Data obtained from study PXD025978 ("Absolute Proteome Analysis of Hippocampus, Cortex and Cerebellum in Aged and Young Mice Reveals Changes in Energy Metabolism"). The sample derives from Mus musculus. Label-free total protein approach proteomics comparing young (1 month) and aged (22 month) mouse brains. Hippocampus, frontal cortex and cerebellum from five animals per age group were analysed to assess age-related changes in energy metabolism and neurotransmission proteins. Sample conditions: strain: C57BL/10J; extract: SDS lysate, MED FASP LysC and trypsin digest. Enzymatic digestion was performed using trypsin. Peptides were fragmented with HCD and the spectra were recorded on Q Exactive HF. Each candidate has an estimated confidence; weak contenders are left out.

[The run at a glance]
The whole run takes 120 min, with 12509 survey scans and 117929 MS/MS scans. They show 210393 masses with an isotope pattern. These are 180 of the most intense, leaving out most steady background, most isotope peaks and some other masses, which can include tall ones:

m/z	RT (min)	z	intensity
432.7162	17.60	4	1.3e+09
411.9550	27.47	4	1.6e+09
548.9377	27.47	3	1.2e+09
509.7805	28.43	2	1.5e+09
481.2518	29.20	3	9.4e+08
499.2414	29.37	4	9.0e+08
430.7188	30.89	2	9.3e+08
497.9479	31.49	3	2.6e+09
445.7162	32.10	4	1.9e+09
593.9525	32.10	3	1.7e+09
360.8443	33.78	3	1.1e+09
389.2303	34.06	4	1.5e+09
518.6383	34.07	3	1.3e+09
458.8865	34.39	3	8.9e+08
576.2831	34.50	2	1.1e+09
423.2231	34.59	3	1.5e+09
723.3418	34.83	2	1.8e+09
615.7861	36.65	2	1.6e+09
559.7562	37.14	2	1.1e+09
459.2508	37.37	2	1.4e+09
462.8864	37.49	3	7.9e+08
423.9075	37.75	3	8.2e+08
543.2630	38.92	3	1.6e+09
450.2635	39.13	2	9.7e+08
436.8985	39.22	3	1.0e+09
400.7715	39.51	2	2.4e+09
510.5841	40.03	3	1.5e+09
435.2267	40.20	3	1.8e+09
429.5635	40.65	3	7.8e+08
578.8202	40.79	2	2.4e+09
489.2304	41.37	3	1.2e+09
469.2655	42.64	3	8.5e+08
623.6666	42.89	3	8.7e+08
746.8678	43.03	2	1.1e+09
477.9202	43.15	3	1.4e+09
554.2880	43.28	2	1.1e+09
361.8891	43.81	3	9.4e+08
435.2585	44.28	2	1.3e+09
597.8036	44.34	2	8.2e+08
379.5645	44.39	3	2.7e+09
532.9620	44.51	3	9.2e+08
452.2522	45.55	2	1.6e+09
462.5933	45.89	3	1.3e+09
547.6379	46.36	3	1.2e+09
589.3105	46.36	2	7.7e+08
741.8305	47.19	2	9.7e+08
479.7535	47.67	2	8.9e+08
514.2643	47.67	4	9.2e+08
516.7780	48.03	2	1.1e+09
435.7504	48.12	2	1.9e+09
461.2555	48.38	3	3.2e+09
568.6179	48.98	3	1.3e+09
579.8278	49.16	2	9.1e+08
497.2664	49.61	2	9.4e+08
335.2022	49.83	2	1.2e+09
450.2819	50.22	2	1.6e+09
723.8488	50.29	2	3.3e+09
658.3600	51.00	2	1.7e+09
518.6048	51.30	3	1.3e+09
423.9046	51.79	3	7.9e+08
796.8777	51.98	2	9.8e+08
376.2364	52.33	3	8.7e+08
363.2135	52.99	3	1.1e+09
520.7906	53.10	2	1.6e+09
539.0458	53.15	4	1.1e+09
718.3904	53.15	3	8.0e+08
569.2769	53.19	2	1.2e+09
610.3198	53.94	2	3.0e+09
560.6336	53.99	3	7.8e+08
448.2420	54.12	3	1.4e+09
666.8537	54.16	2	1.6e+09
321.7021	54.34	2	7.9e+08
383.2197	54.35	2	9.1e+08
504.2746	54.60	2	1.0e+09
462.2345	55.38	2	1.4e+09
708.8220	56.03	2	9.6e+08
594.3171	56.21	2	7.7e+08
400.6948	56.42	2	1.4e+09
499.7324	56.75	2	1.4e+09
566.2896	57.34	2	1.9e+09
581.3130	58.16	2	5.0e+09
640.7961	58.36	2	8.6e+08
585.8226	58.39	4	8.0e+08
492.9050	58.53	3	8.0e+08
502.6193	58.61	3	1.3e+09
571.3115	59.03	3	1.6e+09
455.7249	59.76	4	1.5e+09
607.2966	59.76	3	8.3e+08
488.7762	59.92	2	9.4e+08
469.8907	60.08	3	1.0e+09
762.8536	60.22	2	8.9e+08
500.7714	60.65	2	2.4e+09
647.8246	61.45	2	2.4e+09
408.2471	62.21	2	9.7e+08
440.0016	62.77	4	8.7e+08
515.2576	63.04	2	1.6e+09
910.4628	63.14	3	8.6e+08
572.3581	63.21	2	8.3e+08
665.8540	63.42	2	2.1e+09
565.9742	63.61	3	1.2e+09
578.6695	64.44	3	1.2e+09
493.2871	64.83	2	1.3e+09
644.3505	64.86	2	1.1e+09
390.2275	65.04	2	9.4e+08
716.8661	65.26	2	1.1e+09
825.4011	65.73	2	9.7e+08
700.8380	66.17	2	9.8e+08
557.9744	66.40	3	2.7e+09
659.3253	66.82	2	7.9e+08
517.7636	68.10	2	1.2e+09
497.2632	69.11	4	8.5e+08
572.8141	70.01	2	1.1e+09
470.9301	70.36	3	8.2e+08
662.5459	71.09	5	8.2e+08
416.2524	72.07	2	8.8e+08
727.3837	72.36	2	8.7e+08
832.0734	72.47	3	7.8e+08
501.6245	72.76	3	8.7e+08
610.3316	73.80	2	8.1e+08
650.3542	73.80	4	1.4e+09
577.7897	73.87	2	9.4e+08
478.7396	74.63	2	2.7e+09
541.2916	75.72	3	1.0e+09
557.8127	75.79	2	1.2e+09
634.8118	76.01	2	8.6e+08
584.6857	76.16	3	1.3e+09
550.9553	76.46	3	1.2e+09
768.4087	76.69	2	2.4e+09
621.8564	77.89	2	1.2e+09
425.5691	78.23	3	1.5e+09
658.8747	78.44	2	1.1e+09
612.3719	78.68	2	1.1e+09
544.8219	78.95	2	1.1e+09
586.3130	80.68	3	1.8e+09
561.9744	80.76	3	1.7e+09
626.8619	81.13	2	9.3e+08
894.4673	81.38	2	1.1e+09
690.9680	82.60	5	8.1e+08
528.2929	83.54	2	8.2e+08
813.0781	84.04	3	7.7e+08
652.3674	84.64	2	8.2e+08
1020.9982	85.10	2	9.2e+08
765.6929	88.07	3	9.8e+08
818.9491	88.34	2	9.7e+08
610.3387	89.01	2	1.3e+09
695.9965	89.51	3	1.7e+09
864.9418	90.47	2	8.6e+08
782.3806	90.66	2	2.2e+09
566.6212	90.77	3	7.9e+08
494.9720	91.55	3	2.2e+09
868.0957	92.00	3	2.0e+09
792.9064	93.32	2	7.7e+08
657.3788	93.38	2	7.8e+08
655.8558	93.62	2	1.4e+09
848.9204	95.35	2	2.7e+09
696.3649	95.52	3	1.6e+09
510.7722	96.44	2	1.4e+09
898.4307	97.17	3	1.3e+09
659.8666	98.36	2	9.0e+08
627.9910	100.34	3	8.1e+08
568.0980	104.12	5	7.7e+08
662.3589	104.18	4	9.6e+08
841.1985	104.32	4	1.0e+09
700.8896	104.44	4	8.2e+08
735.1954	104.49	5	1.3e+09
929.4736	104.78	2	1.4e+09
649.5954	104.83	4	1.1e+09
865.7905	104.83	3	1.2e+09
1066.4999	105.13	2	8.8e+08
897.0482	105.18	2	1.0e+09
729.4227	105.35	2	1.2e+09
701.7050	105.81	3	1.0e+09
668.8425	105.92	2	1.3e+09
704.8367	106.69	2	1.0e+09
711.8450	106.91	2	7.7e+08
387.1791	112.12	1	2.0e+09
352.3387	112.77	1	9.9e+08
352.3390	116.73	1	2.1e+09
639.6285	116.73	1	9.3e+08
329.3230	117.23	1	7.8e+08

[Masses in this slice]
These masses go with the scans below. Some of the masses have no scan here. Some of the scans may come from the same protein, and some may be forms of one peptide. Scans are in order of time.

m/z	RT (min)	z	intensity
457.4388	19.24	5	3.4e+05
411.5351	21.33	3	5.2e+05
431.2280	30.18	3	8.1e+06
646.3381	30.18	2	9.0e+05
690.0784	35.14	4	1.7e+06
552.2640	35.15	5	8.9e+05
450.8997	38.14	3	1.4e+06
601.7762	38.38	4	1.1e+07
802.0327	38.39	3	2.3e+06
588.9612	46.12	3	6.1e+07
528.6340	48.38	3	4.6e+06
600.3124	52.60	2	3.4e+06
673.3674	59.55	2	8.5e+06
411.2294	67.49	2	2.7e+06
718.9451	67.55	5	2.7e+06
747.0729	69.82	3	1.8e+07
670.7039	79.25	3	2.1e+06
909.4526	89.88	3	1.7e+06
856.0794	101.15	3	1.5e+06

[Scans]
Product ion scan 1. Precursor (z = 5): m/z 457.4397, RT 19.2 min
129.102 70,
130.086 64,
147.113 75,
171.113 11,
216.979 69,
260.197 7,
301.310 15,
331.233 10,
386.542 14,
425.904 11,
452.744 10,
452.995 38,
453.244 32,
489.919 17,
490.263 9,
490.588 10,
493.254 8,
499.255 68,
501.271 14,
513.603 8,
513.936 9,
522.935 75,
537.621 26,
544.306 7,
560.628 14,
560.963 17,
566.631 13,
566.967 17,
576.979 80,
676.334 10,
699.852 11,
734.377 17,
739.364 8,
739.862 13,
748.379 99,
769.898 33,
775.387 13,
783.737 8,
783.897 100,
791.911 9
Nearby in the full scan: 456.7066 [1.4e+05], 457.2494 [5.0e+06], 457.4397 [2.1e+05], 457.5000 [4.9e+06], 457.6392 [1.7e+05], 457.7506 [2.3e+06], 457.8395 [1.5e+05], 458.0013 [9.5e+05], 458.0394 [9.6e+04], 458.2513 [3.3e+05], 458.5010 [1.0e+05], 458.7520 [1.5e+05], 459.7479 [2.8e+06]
Likeliest peptide: no reliable match

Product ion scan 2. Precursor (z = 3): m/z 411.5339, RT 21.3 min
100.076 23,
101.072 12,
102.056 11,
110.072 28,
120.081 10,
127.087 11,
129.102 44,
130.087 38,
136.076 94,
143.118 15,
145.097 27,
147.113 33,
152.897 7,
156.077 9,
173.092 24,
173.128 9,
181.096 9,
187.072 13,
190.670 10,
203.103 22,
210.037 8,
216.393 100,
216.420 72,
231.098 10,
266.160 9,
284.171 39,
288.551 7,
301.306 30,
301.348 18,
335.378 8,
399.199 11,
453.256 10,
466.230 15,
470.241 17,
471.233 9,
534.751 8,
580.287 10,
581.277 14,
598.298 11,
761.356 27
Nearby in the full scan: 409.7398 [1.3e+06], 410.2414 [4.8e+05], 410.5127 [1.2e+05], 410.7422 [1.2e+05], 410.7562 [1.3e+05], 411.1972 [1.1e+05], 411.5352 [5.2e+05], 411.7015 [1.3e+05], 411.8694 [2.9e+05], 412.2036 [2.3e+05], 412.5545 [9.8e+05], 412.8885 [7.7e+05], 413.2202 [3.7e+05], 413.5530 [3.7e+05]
Likeliest peptide: ATEGLYQAN(deam)HK, probability 99%
Protein: Metabotropic glycine receptor (Gpr158, Q8C419)
Peak annotations:
147.113 y1
284.171 y2
399.199 y3
470.241 y4
598.298 y5
761.356 y6
466.230 y8^2
581.277 y10^2
173.092 b2
129.102 y1-18
130.087 y1-17
266.160 y2-18
534.751 b10-18^2
145.097 a2
187.072 int(EG)
203.103 int(TE-28)
231.098 int(TE)
101.072 Imm-Q
102.056 Imm-E
110.072 Imm-H
136.076 Imm-Y

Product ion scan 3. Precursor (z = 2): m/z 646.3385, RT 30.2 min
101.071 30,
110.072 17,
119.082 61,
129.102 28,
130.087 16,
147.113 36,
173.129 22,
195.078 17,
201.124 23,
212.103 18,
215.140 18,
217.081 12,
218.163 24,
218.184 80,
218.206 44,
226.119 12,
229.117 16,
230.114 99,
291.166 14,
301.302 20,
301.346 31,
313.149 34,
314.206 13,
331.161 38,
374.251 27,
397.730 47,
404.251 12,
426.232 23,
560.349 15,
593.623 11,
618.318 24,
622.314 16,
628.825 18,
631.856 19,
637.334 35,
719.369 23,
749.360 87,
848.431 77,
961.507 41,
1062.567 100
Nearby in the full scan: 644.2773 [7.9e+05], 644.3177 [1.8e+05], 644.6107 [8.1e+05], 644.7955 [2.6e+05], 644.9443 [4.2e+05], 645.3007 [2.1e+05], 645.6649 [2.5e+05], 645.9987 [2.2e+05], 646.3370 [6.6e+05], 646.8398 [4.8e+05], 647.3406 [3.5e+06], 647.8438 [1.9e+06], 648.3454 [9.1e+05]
Likeliest peptide: TQTLVMEDRAK, probability 99%
Protein: Metabotropic glycine receptor (Gpr158, Q8C419)
Peak annotations:
147.113 y1
374.251 y3
618.318 y5
749.360 y6
848.431 y7
961.507 y8
1062.567 y9
230.114 b2
331.161 b3
129.102 y1-18
130.087 y1-17
201.124 y2-17
212.103 b2-18
313.149 b3-18
426.232 b4-18
637.334 prec-18^2
215.140 int(TL)
314.206 int(TLV)
101.071 Imm-Q

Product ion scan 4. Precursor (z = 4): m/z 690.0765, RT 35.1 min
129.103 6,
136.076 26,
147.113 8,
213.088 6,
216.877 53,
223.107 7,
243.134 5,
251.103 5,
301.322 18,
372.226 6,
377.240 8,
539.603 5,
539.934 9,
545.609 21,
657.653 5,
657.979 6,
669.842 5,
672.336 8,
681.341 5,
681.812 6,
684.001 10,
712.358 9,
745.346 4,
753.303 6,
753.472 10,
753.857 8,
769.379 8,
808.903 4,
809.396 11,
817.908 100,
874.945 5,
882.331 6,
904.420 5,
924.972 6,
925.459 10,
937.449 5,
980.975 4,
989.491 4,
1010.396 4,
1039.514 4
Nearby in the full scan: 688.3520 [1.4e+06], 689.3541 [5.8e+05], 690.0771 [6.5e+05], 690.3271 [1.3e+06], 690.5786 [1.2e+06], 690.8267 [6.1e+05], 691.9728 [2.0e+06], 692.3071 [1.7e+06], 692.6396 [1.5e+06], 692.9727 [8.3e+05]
Likeliest peptide: YSNSDNVETIPNSGHMEEPRKPQK, probability 90%
Protein: Metabotropic glycine receptor (Gpr158, Q8C419)
Peak annotations:
147.113 y1
372.226 y3
753.472 y6
377.240 y6^2
712.358 y12^2
769.379 y13^2
817.908 y14^2
545.609 y14^3
924.972 y16^2
989.491 y17^2
251.103 b2
1010.396 b9
129.103 y1-18
808.903 y14-18^2
809.396 y14-17^2
980.975 y17-17^2
223.107 a2
136.076 Imm-Y

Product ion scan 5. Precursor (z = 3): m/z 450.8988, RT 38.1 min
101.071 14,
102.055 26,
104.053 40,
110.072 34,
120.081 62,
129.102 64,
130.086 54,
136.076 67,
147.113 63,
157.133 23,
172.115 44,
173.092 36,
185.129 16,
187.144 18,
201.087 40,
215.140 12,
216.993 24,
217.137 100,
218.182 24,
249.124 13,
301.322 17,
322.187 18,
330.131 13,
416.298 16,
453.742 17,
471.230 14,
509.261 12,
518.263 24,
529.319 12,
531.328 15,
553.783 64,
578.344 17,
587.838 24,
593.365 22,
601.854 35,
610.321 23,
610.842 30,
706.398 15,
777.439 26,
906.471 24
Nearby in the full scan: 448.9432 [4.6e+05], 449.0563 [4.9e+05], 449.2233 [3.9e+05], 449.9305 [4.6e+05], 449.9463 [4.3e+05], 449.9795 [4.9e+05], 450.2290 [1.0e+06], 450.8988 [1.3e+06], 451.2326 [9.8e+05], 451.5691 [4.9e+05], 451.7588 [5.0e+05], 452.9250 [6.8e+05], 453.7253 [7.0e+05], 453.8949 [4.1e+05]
Likeliest peptide: MIAEEAQQRFK, probability 99%
Protein: L-2-hydroxyglutarate dehydrogenase, mitochondrial (L2hgdh, Q91YP0)
Peak annotations:
147.113 y1
578.344 y4
706.398 y5
777.439 y6
906.471 y7
453.742 y7^2
518.263 y8^2
553.783 y9^2
610.321 y10^2
129.102 y1-18
130.086 y1-17
509.261 y8-18^2
217.137 a2
157.133 int(IA-28)
173.092 int(AE-28)
185.129 int(IA)
201.087 int(AE)
330.131 int(AEE)
101.071 Imm-Q
102.055 Imm-E
104.053 Imm-M
120.081 Imm-F

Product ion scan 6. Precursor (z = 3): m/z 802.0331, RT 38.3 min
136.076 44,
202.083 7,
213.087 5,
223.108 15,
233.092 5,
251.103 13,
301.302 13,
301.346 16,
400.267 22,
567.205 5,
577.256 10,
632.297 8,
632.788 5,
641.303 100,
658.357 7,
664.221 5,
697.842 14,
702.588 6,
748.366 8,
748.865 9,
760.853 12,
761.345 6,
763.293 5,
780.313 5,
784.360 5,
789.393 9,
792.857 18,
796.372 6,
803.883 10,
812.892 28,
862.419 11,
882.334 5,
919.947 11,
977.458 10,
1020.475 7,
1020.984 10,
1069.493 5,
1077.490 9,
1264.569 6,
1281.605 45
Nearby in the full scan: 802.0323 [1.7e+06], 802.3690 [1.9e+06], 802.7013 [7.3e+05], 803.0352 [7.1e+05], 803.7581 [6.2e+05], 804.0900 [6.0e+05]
Against scan 4, this peptide measures about 353.20 Da lighter. The peaks in common include scan 4's b2. Shifted by that mass, divided by the ion's charge: scan 4's y6 to 400.267 (y3 here), y14^2 to 641.303 (y11^2 here), y16^2 to 748.366 (y13^2 here), y17^2 to 812.892 (y14^2 here).
Likeliest peptide: YSNSDNVETIPNSGHMEEPRK, probability 99%
Protein: Metabotropic glycine receptor (Gpr158, Q8C419)
Peak annotations:
400.267 y3
658.357 y5
789.393 y6
1281.605 y11
641.303 y11^2
697.842 y12^2
748.366 y13^2
812.892 y14^2
862.419 y15^2
1020.475 y18^2
1077.490 y19^2
251.103 b2
567.205 b5
780.313 b7
1264.569 y11-17
632.297 y11-18^2
632.788 y11-17^2
803.883 y14-18^2
233.092 b2-18
664.221 b6-17
763.293 b7-17
223.108 a2
202.083 int(SN)
136.076 Imm-Y
748.865 y13^2+i
1020.984 y18^2+i

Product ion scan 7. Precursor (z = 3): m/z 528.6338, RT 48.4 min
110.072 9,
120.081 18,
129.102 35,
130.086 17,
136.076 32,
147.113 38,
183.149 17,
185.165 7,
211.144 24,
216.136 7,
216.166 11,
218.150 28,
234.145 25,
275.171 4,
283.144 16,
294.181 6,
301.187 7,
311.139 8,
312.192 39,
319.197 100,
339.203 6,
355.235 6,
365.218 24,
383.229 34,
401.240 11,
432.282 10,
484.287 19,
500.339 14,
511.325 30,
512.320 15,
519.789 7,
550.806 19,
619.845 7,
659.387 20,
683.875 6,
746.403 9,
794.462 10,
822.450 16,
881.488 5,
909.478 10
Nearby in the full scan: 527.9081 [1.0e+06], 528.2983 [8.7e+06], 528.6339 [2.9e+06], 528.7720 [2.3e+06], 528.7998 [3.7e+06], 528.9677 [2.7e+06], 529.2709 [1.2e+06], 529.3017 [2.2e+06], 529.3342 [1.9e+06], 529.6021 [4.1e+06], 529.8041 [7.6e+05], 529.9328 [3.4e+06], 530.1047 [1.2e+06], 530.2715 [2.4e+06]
Likeliest peptide: RLVDIRELNEQAK, probability 90%
Protein: Bridge-like lipid transfer protein family member 1 (Bltp1, A2AAE1)
Peak annotations:
147.113 y1
218.150 y2
550.806 y9^2
484.287 b4
619.845 b10^2
683.875 b11^2
129.102 y1-18
130.086 y1-17
Looks chimeric with: RILEFYSK, charge 2, m/z 528.30; its peaks: y2 234.145, b4 512.320, b5 659.387, b6 822.450, b7 909.478

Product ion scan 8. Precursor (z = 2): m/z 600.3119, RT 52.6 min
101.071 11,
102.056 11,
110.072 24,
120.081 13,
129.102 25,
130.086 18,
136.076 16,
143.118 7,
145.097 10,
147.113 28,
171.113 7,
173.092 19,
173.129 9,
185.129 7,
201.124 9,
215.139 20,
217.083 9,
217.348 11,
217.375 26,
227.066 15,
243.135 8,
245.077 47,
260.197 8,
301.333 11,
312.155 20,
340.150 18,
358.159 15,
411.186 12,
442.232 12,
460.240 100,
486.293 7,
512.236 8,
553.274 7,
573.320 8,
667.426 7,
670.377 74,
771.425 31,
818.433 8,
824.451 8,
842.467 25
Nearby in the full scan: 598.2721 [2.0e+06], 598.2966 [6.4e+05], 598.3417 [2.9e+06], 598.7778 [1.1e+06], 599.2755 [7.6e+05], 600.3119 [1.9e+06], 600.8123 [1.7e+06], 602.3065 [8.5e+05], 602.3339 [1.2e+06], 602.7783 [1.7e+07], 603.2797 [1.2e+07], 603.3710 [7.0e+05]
Likeliest peptide: EDIATPLPSEK, probability 99%
Protein: Bridge-like lipid transfer protein family member 1 (Bltp1, A2AAE1)
Peak annotations:
147.113 y1
460.240 y4
573.320 y5
670.377 y6
771.425 y7
842.467 y8
245.077 b2
358.159 b3
129.102 y1-18
130.086 y1-17
442.232 y4-18
824.451 y8-18
227.066 b2-18
340.150 b3-18
411.186 b4-18
512.236 b5-18
102.056 a1
217.083 a2
145.097 int(AT-28)
173.092 int(AT)
185.129 int(IA)

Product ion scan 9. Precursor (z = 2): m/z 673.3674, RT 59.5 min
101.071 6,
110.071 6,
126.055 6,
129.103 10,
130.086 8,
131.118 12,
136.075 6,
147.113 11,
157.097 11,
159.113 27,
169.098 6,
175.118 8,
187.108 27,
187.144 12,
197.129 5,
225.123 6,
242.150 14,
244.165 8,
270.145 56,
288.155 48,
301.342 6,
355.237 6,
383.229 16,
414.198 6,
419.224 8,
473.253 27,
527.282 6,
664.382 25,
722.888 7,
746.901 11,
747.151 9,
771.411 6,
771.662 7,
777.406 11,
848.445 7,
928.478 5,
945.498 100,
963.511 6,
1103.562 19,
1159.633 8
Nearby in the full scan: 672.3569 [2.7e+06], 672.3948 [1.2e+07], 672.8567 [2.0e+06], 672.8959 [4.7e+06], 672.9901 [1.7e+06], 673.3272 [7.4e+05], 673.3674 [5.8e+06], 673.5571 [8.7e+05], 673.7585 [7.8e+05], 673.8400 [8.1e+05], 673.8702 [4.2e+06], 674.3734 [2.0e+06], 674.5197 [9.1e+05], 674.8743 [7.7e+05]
Likeliest peptide: SVTLPASSALSANK, probability 99%
Protein: Metabotropic glycine receptor (Gpr158, Q8C419)
Peak annotations:
147.113 y1
419.224 y4
777.406 y8
848.445 y9
945.498 y10
473.253 y10^2
1159.633 y12
187.108 b2
288.155 b3
129.103 y1-18
130.086 y1-17
928.478 y10-17
169.098 b2-18
270.145 b3-18
383.229 b4-18
159.113 a2
414.198 int(PASSA)
527.282 int(PASSAL)

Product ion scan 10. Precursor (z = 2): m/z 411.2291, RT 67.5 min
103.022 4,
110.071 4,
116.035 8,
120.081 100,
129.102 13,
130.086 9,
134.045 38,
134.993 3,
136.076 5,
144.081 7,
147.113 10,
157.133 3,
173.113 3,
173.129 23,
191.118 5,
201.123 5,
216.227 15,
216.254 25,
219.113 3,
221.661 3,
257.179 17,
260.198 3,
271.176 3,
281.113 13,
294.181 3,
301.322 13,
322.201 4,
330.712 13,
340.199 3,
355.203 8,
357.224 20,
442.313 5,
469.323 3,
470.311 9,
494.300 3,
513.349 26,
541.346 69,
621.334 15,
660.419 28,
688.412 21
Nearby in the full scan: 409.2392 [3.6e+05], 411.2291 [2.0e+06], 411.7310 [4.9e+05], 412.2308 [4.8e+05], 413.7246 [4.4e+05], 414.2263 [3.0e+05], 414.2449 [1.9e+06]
Likeliest peptide: SLRIAFD, probability 99%
Protein: Nuclear pore glycoprotein p62 (Nup62, Q63850)
Peak annotations:
134.045 y1
281.113 y2
621.334 y5
201.123 b2
357.224 b3
470.311 b4
541.346 b5
271.176 b5^2
688.412 b6
116.035 y1-18
340.199 b3-17
173.129 a2
442.313 a4
513.349 a5
660.419 a6
191.118 int(AF-28)
219.113 int(AF)
120.081 Imm-F

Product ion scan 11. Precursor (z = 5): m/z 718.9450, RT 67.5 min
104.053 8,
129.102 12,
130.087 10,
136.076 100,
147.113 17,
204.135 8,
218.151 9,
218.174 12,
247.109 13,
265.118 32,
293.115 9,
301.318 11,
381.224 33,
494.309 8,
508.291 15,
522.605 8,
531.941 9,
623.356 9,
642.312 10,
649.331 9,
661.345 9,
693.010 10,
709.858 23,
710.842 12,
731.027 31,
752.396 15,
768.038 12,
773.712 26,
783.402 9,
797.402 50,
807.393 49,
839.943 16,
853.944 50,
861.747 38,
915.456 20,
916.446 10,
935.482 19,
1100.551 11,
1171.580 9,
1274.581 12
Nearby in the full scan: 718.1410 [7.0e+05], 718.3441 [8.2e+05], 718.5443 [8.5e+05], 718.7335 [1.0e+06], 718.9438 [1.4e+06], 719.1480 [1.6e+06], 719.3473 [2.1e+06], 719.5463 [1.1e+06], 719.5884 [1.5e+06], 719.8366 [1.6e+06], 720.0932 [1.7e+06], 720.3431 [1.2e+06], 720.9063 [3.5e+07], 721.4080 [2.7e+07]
Likeliest peptide: TPVLPGRAREEN(deam)GSQLYTTNMCAGQYEELPHK, probability 80%
Protein: Metabotropic glycine receptor (Gpr158, Q8C419), if the peptide is right
Peak annotations:
147.113 y1
381.224 y3
494.309 y4
623.356 y5
752.396 y6
915.456 y7
1100.551 y9
1171.580 y10
1274.581 y11
661.345 b12^2
797.402 b15^2
531.941 b15^3
853.944 b16^2
935.482 b17^2
807.393 b22^3
129.102 y1-18
130.087 y1-17
247.109 int(YT-18)
265.118 int(YT)
293.115 int(YE)
104.053 Imm-M
136.076 Imm-Y

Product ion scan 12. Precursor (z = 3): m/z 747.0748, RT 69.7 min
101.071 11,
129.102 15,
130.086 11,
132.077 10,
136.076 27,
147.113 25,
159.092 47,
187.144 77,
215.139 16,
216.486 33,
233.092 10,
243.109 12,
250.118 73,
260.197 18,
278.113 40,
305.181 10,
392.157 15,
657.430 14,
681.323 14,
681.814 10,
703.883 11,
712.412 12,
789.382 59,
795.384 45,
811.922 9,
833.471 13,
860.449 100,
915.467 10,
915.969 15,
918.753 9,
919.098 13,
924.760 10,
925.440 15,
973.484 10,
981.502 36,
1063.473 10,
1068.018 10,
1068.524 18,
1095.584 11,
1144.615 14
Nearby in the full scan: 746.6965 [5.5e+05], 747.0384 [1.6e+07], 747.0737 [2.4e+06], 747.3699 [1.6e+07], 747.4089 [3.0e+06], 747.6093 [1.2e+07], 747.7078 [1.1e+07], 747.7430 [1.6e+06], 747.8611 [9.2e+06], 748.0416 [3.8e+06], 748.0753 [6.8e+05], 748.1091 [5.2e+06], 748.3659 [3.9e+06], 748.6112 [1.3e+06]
Likeliest peptide: QQRVSLPTANPDVSSGITQIK, probability 90%
Protein: Metabotropic glycine receptor (Gpr158, Q8C419)
Peak annotations:
147.113 y1
260.197 y2
833.471 y8
1144.615 y11
712.412 b6
1095.584 b10
703.883 b13^2
129.102 y1-18
130.086 y1-17
981.502 b19-18^2
101.071 a1

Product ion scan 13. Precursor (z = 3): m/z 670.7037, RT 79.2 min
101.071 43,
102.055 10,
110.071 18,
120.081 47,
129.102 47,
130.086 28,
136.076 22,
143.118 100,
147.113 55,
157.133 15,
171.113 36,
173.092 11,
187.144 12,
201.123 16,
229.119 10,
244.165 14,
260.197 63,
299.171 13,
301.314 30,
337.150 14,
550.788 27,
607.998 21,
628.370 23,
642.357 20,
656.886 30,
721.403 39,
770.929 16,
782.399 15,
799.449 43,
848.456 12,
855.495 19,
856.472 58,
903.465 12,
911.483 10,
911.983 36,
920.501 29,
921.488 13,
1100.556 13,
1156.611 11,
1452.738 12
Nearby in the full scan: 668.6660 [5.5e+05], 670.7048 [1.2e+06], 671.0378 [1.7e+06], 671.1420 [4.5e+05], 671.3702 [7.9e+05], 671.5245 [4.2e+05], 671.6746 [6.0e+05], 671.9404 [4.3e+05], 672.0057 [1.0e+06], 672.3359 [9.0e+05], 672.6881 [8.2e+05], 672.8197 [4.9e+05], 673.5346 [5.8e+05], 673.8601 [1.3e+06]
Likeliest peptide: GLQNGVEGLRLIQQEDIK, probability 99%
Protein: L-2-hydroxyglutarate dehydrogenase, mitochondrial (L2hgdh, Q91YP0)
Peak annotations:
147.113 y1
260.197 y2
628.370 y10^2
656.886 y11^2
721.403 y12^2
799.449 y14^2
856.472 y15^2
920.501 y16^2
171.113 b2
299.171 b3
129.102 y1-18
130.086 y1-17
911.983 y16-17^2
143.118 a2
201.123 int(VE-28)
229.119 int(VE)
101.071 Imm-Q
102.055 Imm-E

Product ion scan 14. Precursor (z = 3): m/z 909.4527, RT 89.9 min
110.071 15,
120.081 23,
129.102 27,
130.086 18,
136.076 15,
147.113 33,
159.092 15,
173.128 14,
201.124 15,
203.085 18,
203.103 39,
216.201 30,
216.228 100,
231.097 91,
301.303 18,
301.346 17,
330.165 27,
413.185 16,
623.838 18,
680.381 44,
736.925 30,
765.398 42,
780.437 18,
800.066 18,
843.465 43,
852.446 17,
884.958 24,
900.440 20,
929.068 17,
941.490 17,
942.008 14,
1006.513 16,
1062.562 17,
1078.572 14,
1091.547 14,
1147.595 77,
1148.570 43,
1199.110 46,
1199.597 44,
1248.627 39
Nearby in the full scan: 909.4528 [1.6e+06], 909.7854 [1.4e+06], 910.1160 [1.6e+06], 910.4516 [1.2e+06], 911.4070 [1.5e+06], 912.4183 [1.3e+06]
Likeliest peptide: TEVCPWEIHSQSLLEDENRLISK, probability 90%
Protein: Metabotropic glycine receptor (Gpr158, Q8C419)
Peak annotations:
147.113 y1
884.958 y15^2
941.490 y16^2
1147.595 y19^2
1199.110 y20^2
1248.627 y21^2
231.097 b2
330.165 b3
129.102 y1-18
130.086 y1-17
203.103 a2
110.071 Imm-H
159.092 Imm-W

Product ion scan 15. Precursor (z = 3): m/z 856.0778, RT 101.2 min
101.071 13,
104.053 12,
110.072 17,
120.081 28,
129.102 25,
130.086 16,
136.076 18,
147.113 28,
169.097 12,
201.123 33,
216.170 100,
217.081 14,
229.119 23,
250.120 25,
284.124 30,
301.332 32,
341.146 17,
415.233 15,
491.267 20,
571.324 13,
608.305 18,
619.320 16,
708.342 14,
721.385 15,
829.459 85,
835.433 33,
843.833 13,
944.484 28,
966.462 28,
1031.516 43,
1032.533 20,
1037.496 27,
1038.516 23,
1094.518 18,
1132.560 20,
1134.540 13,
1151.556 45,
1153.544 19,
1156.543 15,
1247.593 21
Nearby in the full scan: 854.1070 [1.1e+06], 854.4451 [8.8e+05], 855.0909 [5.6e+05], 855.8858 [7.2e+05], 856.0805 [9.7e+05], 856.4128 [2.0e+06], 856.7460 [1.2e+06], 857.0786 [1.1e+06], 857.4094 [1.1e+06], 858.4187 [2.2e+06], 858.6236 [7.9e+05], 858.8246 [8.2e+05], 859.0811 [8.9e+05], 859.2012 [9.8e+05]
Likeliest peptide: DIIEHLNMAGGPADTSDPLQQICK, probability 99%
Protein: Nuclear pore glycoprotein p62 (Nup62, Q63850)
Peak annotations:
147.113 y1
250.120 y2
491.267 y4
619.320 y5
829.459 y7
415.233 y7^2
944.484 y8
1031.516 y9
1132.560 y10
1247.593 y11
708.342 y13^2
229.119 b2
608.305 b5
721.385 b6
835.433 b7
966.462 b8
1037.496 b9
1094.518 b10
1151.556 b11
129.102 y1-18
130.086 y1-17
1134.540 b11-17
201.123 a2
169.097 int(PA)
217.081 int(DT)
284.124 int(PAD)
341.146 int(GPAD)
101.071 Imm-Q
104.053 Imm-M
110.072 Imm-H

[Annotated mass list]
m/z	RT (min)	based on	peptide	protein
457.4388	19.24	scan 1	unlabelled	-
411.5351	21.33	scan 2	ATEGLYQAN(deam)HK	Gpr158
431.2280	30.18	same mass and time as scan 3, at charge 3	TQTLVMEDRAK	Gpr158
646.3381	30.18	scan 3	TQTLVMEDRAK	Gpr158
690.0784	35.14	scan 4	YSNSDNVETIPNSGHMEEPRKPQK	Gpr158
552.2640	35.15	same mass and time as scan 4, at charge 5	YSNSDNVETIPNSGHMEEPRKPQK	Gpr158
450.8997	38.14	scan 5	MIAEEAQQRFK	L2hgdh
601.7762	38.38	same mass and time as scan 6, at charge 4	YSNSDNVETIPNSGHMEEPRK	Gpr158
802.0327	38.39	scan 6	YSNSDNVETIPNSGHMEEPRK	Gpr158
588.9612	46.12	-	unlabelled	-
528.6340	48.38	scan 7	RLVDIRELNEQAK	Bltp1
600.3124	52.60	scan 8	EDIATPLPSEK	Bltp1
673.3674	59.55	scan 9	SVTLPASSALSANK	Gpr158
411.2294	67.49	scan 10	SLRIAFD	Nup62
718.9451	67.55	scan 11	TPVLPGRAREEN(deam)GSQLYTTNMCAGQYEELPHK (uncertain)	Gpr158, if the peptide is right
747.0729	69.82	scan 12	QQRVSLPTANPDVSSGITQIK	Gpr158
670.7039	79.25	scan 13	GLQNGVEGLRLIQQEDIK	L2hgdh
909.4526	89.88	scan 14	TEVCPWEIHSQSLLEDENRLISK	Gpr158
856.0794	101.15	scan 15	DIIEHLNMAGGPADTSDPLQQICK	Nup62

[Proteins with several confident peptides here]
- Scans 2, 3, 4, 6, 9, 12 and 14: 7 peptides of Metabotropic glycine receptor (Gpr158, Q8C419). These scans cover residues 920-930, 943-966, 972-992, 1048-1058, 1063-1085 and 1181-1194 of its 1200 residues. Scan 11 may belong here too.
- Scans 5 and 13: 2 peptides of L-2-hydroxyglutarate dehydrogenase, mitochondrial (L2hgdh, Q91YP0). These scans cover residues 157-174 and 453-463 of its 464 residues.
- Scans 7 and 8: 2 peptides of Bridge-like lipid transfer protein family member 1 (Bltp1, A2AAE1). These scans cover residues 2939-2949 and 3539-3551 of its 5005 residues.
- Scans 10 and 15: 2 peptides of Nuclear pore glycoprotein p62 (Nup62, Q63850). These scans cover residues 457-480 and 520-526 of its 526 residues.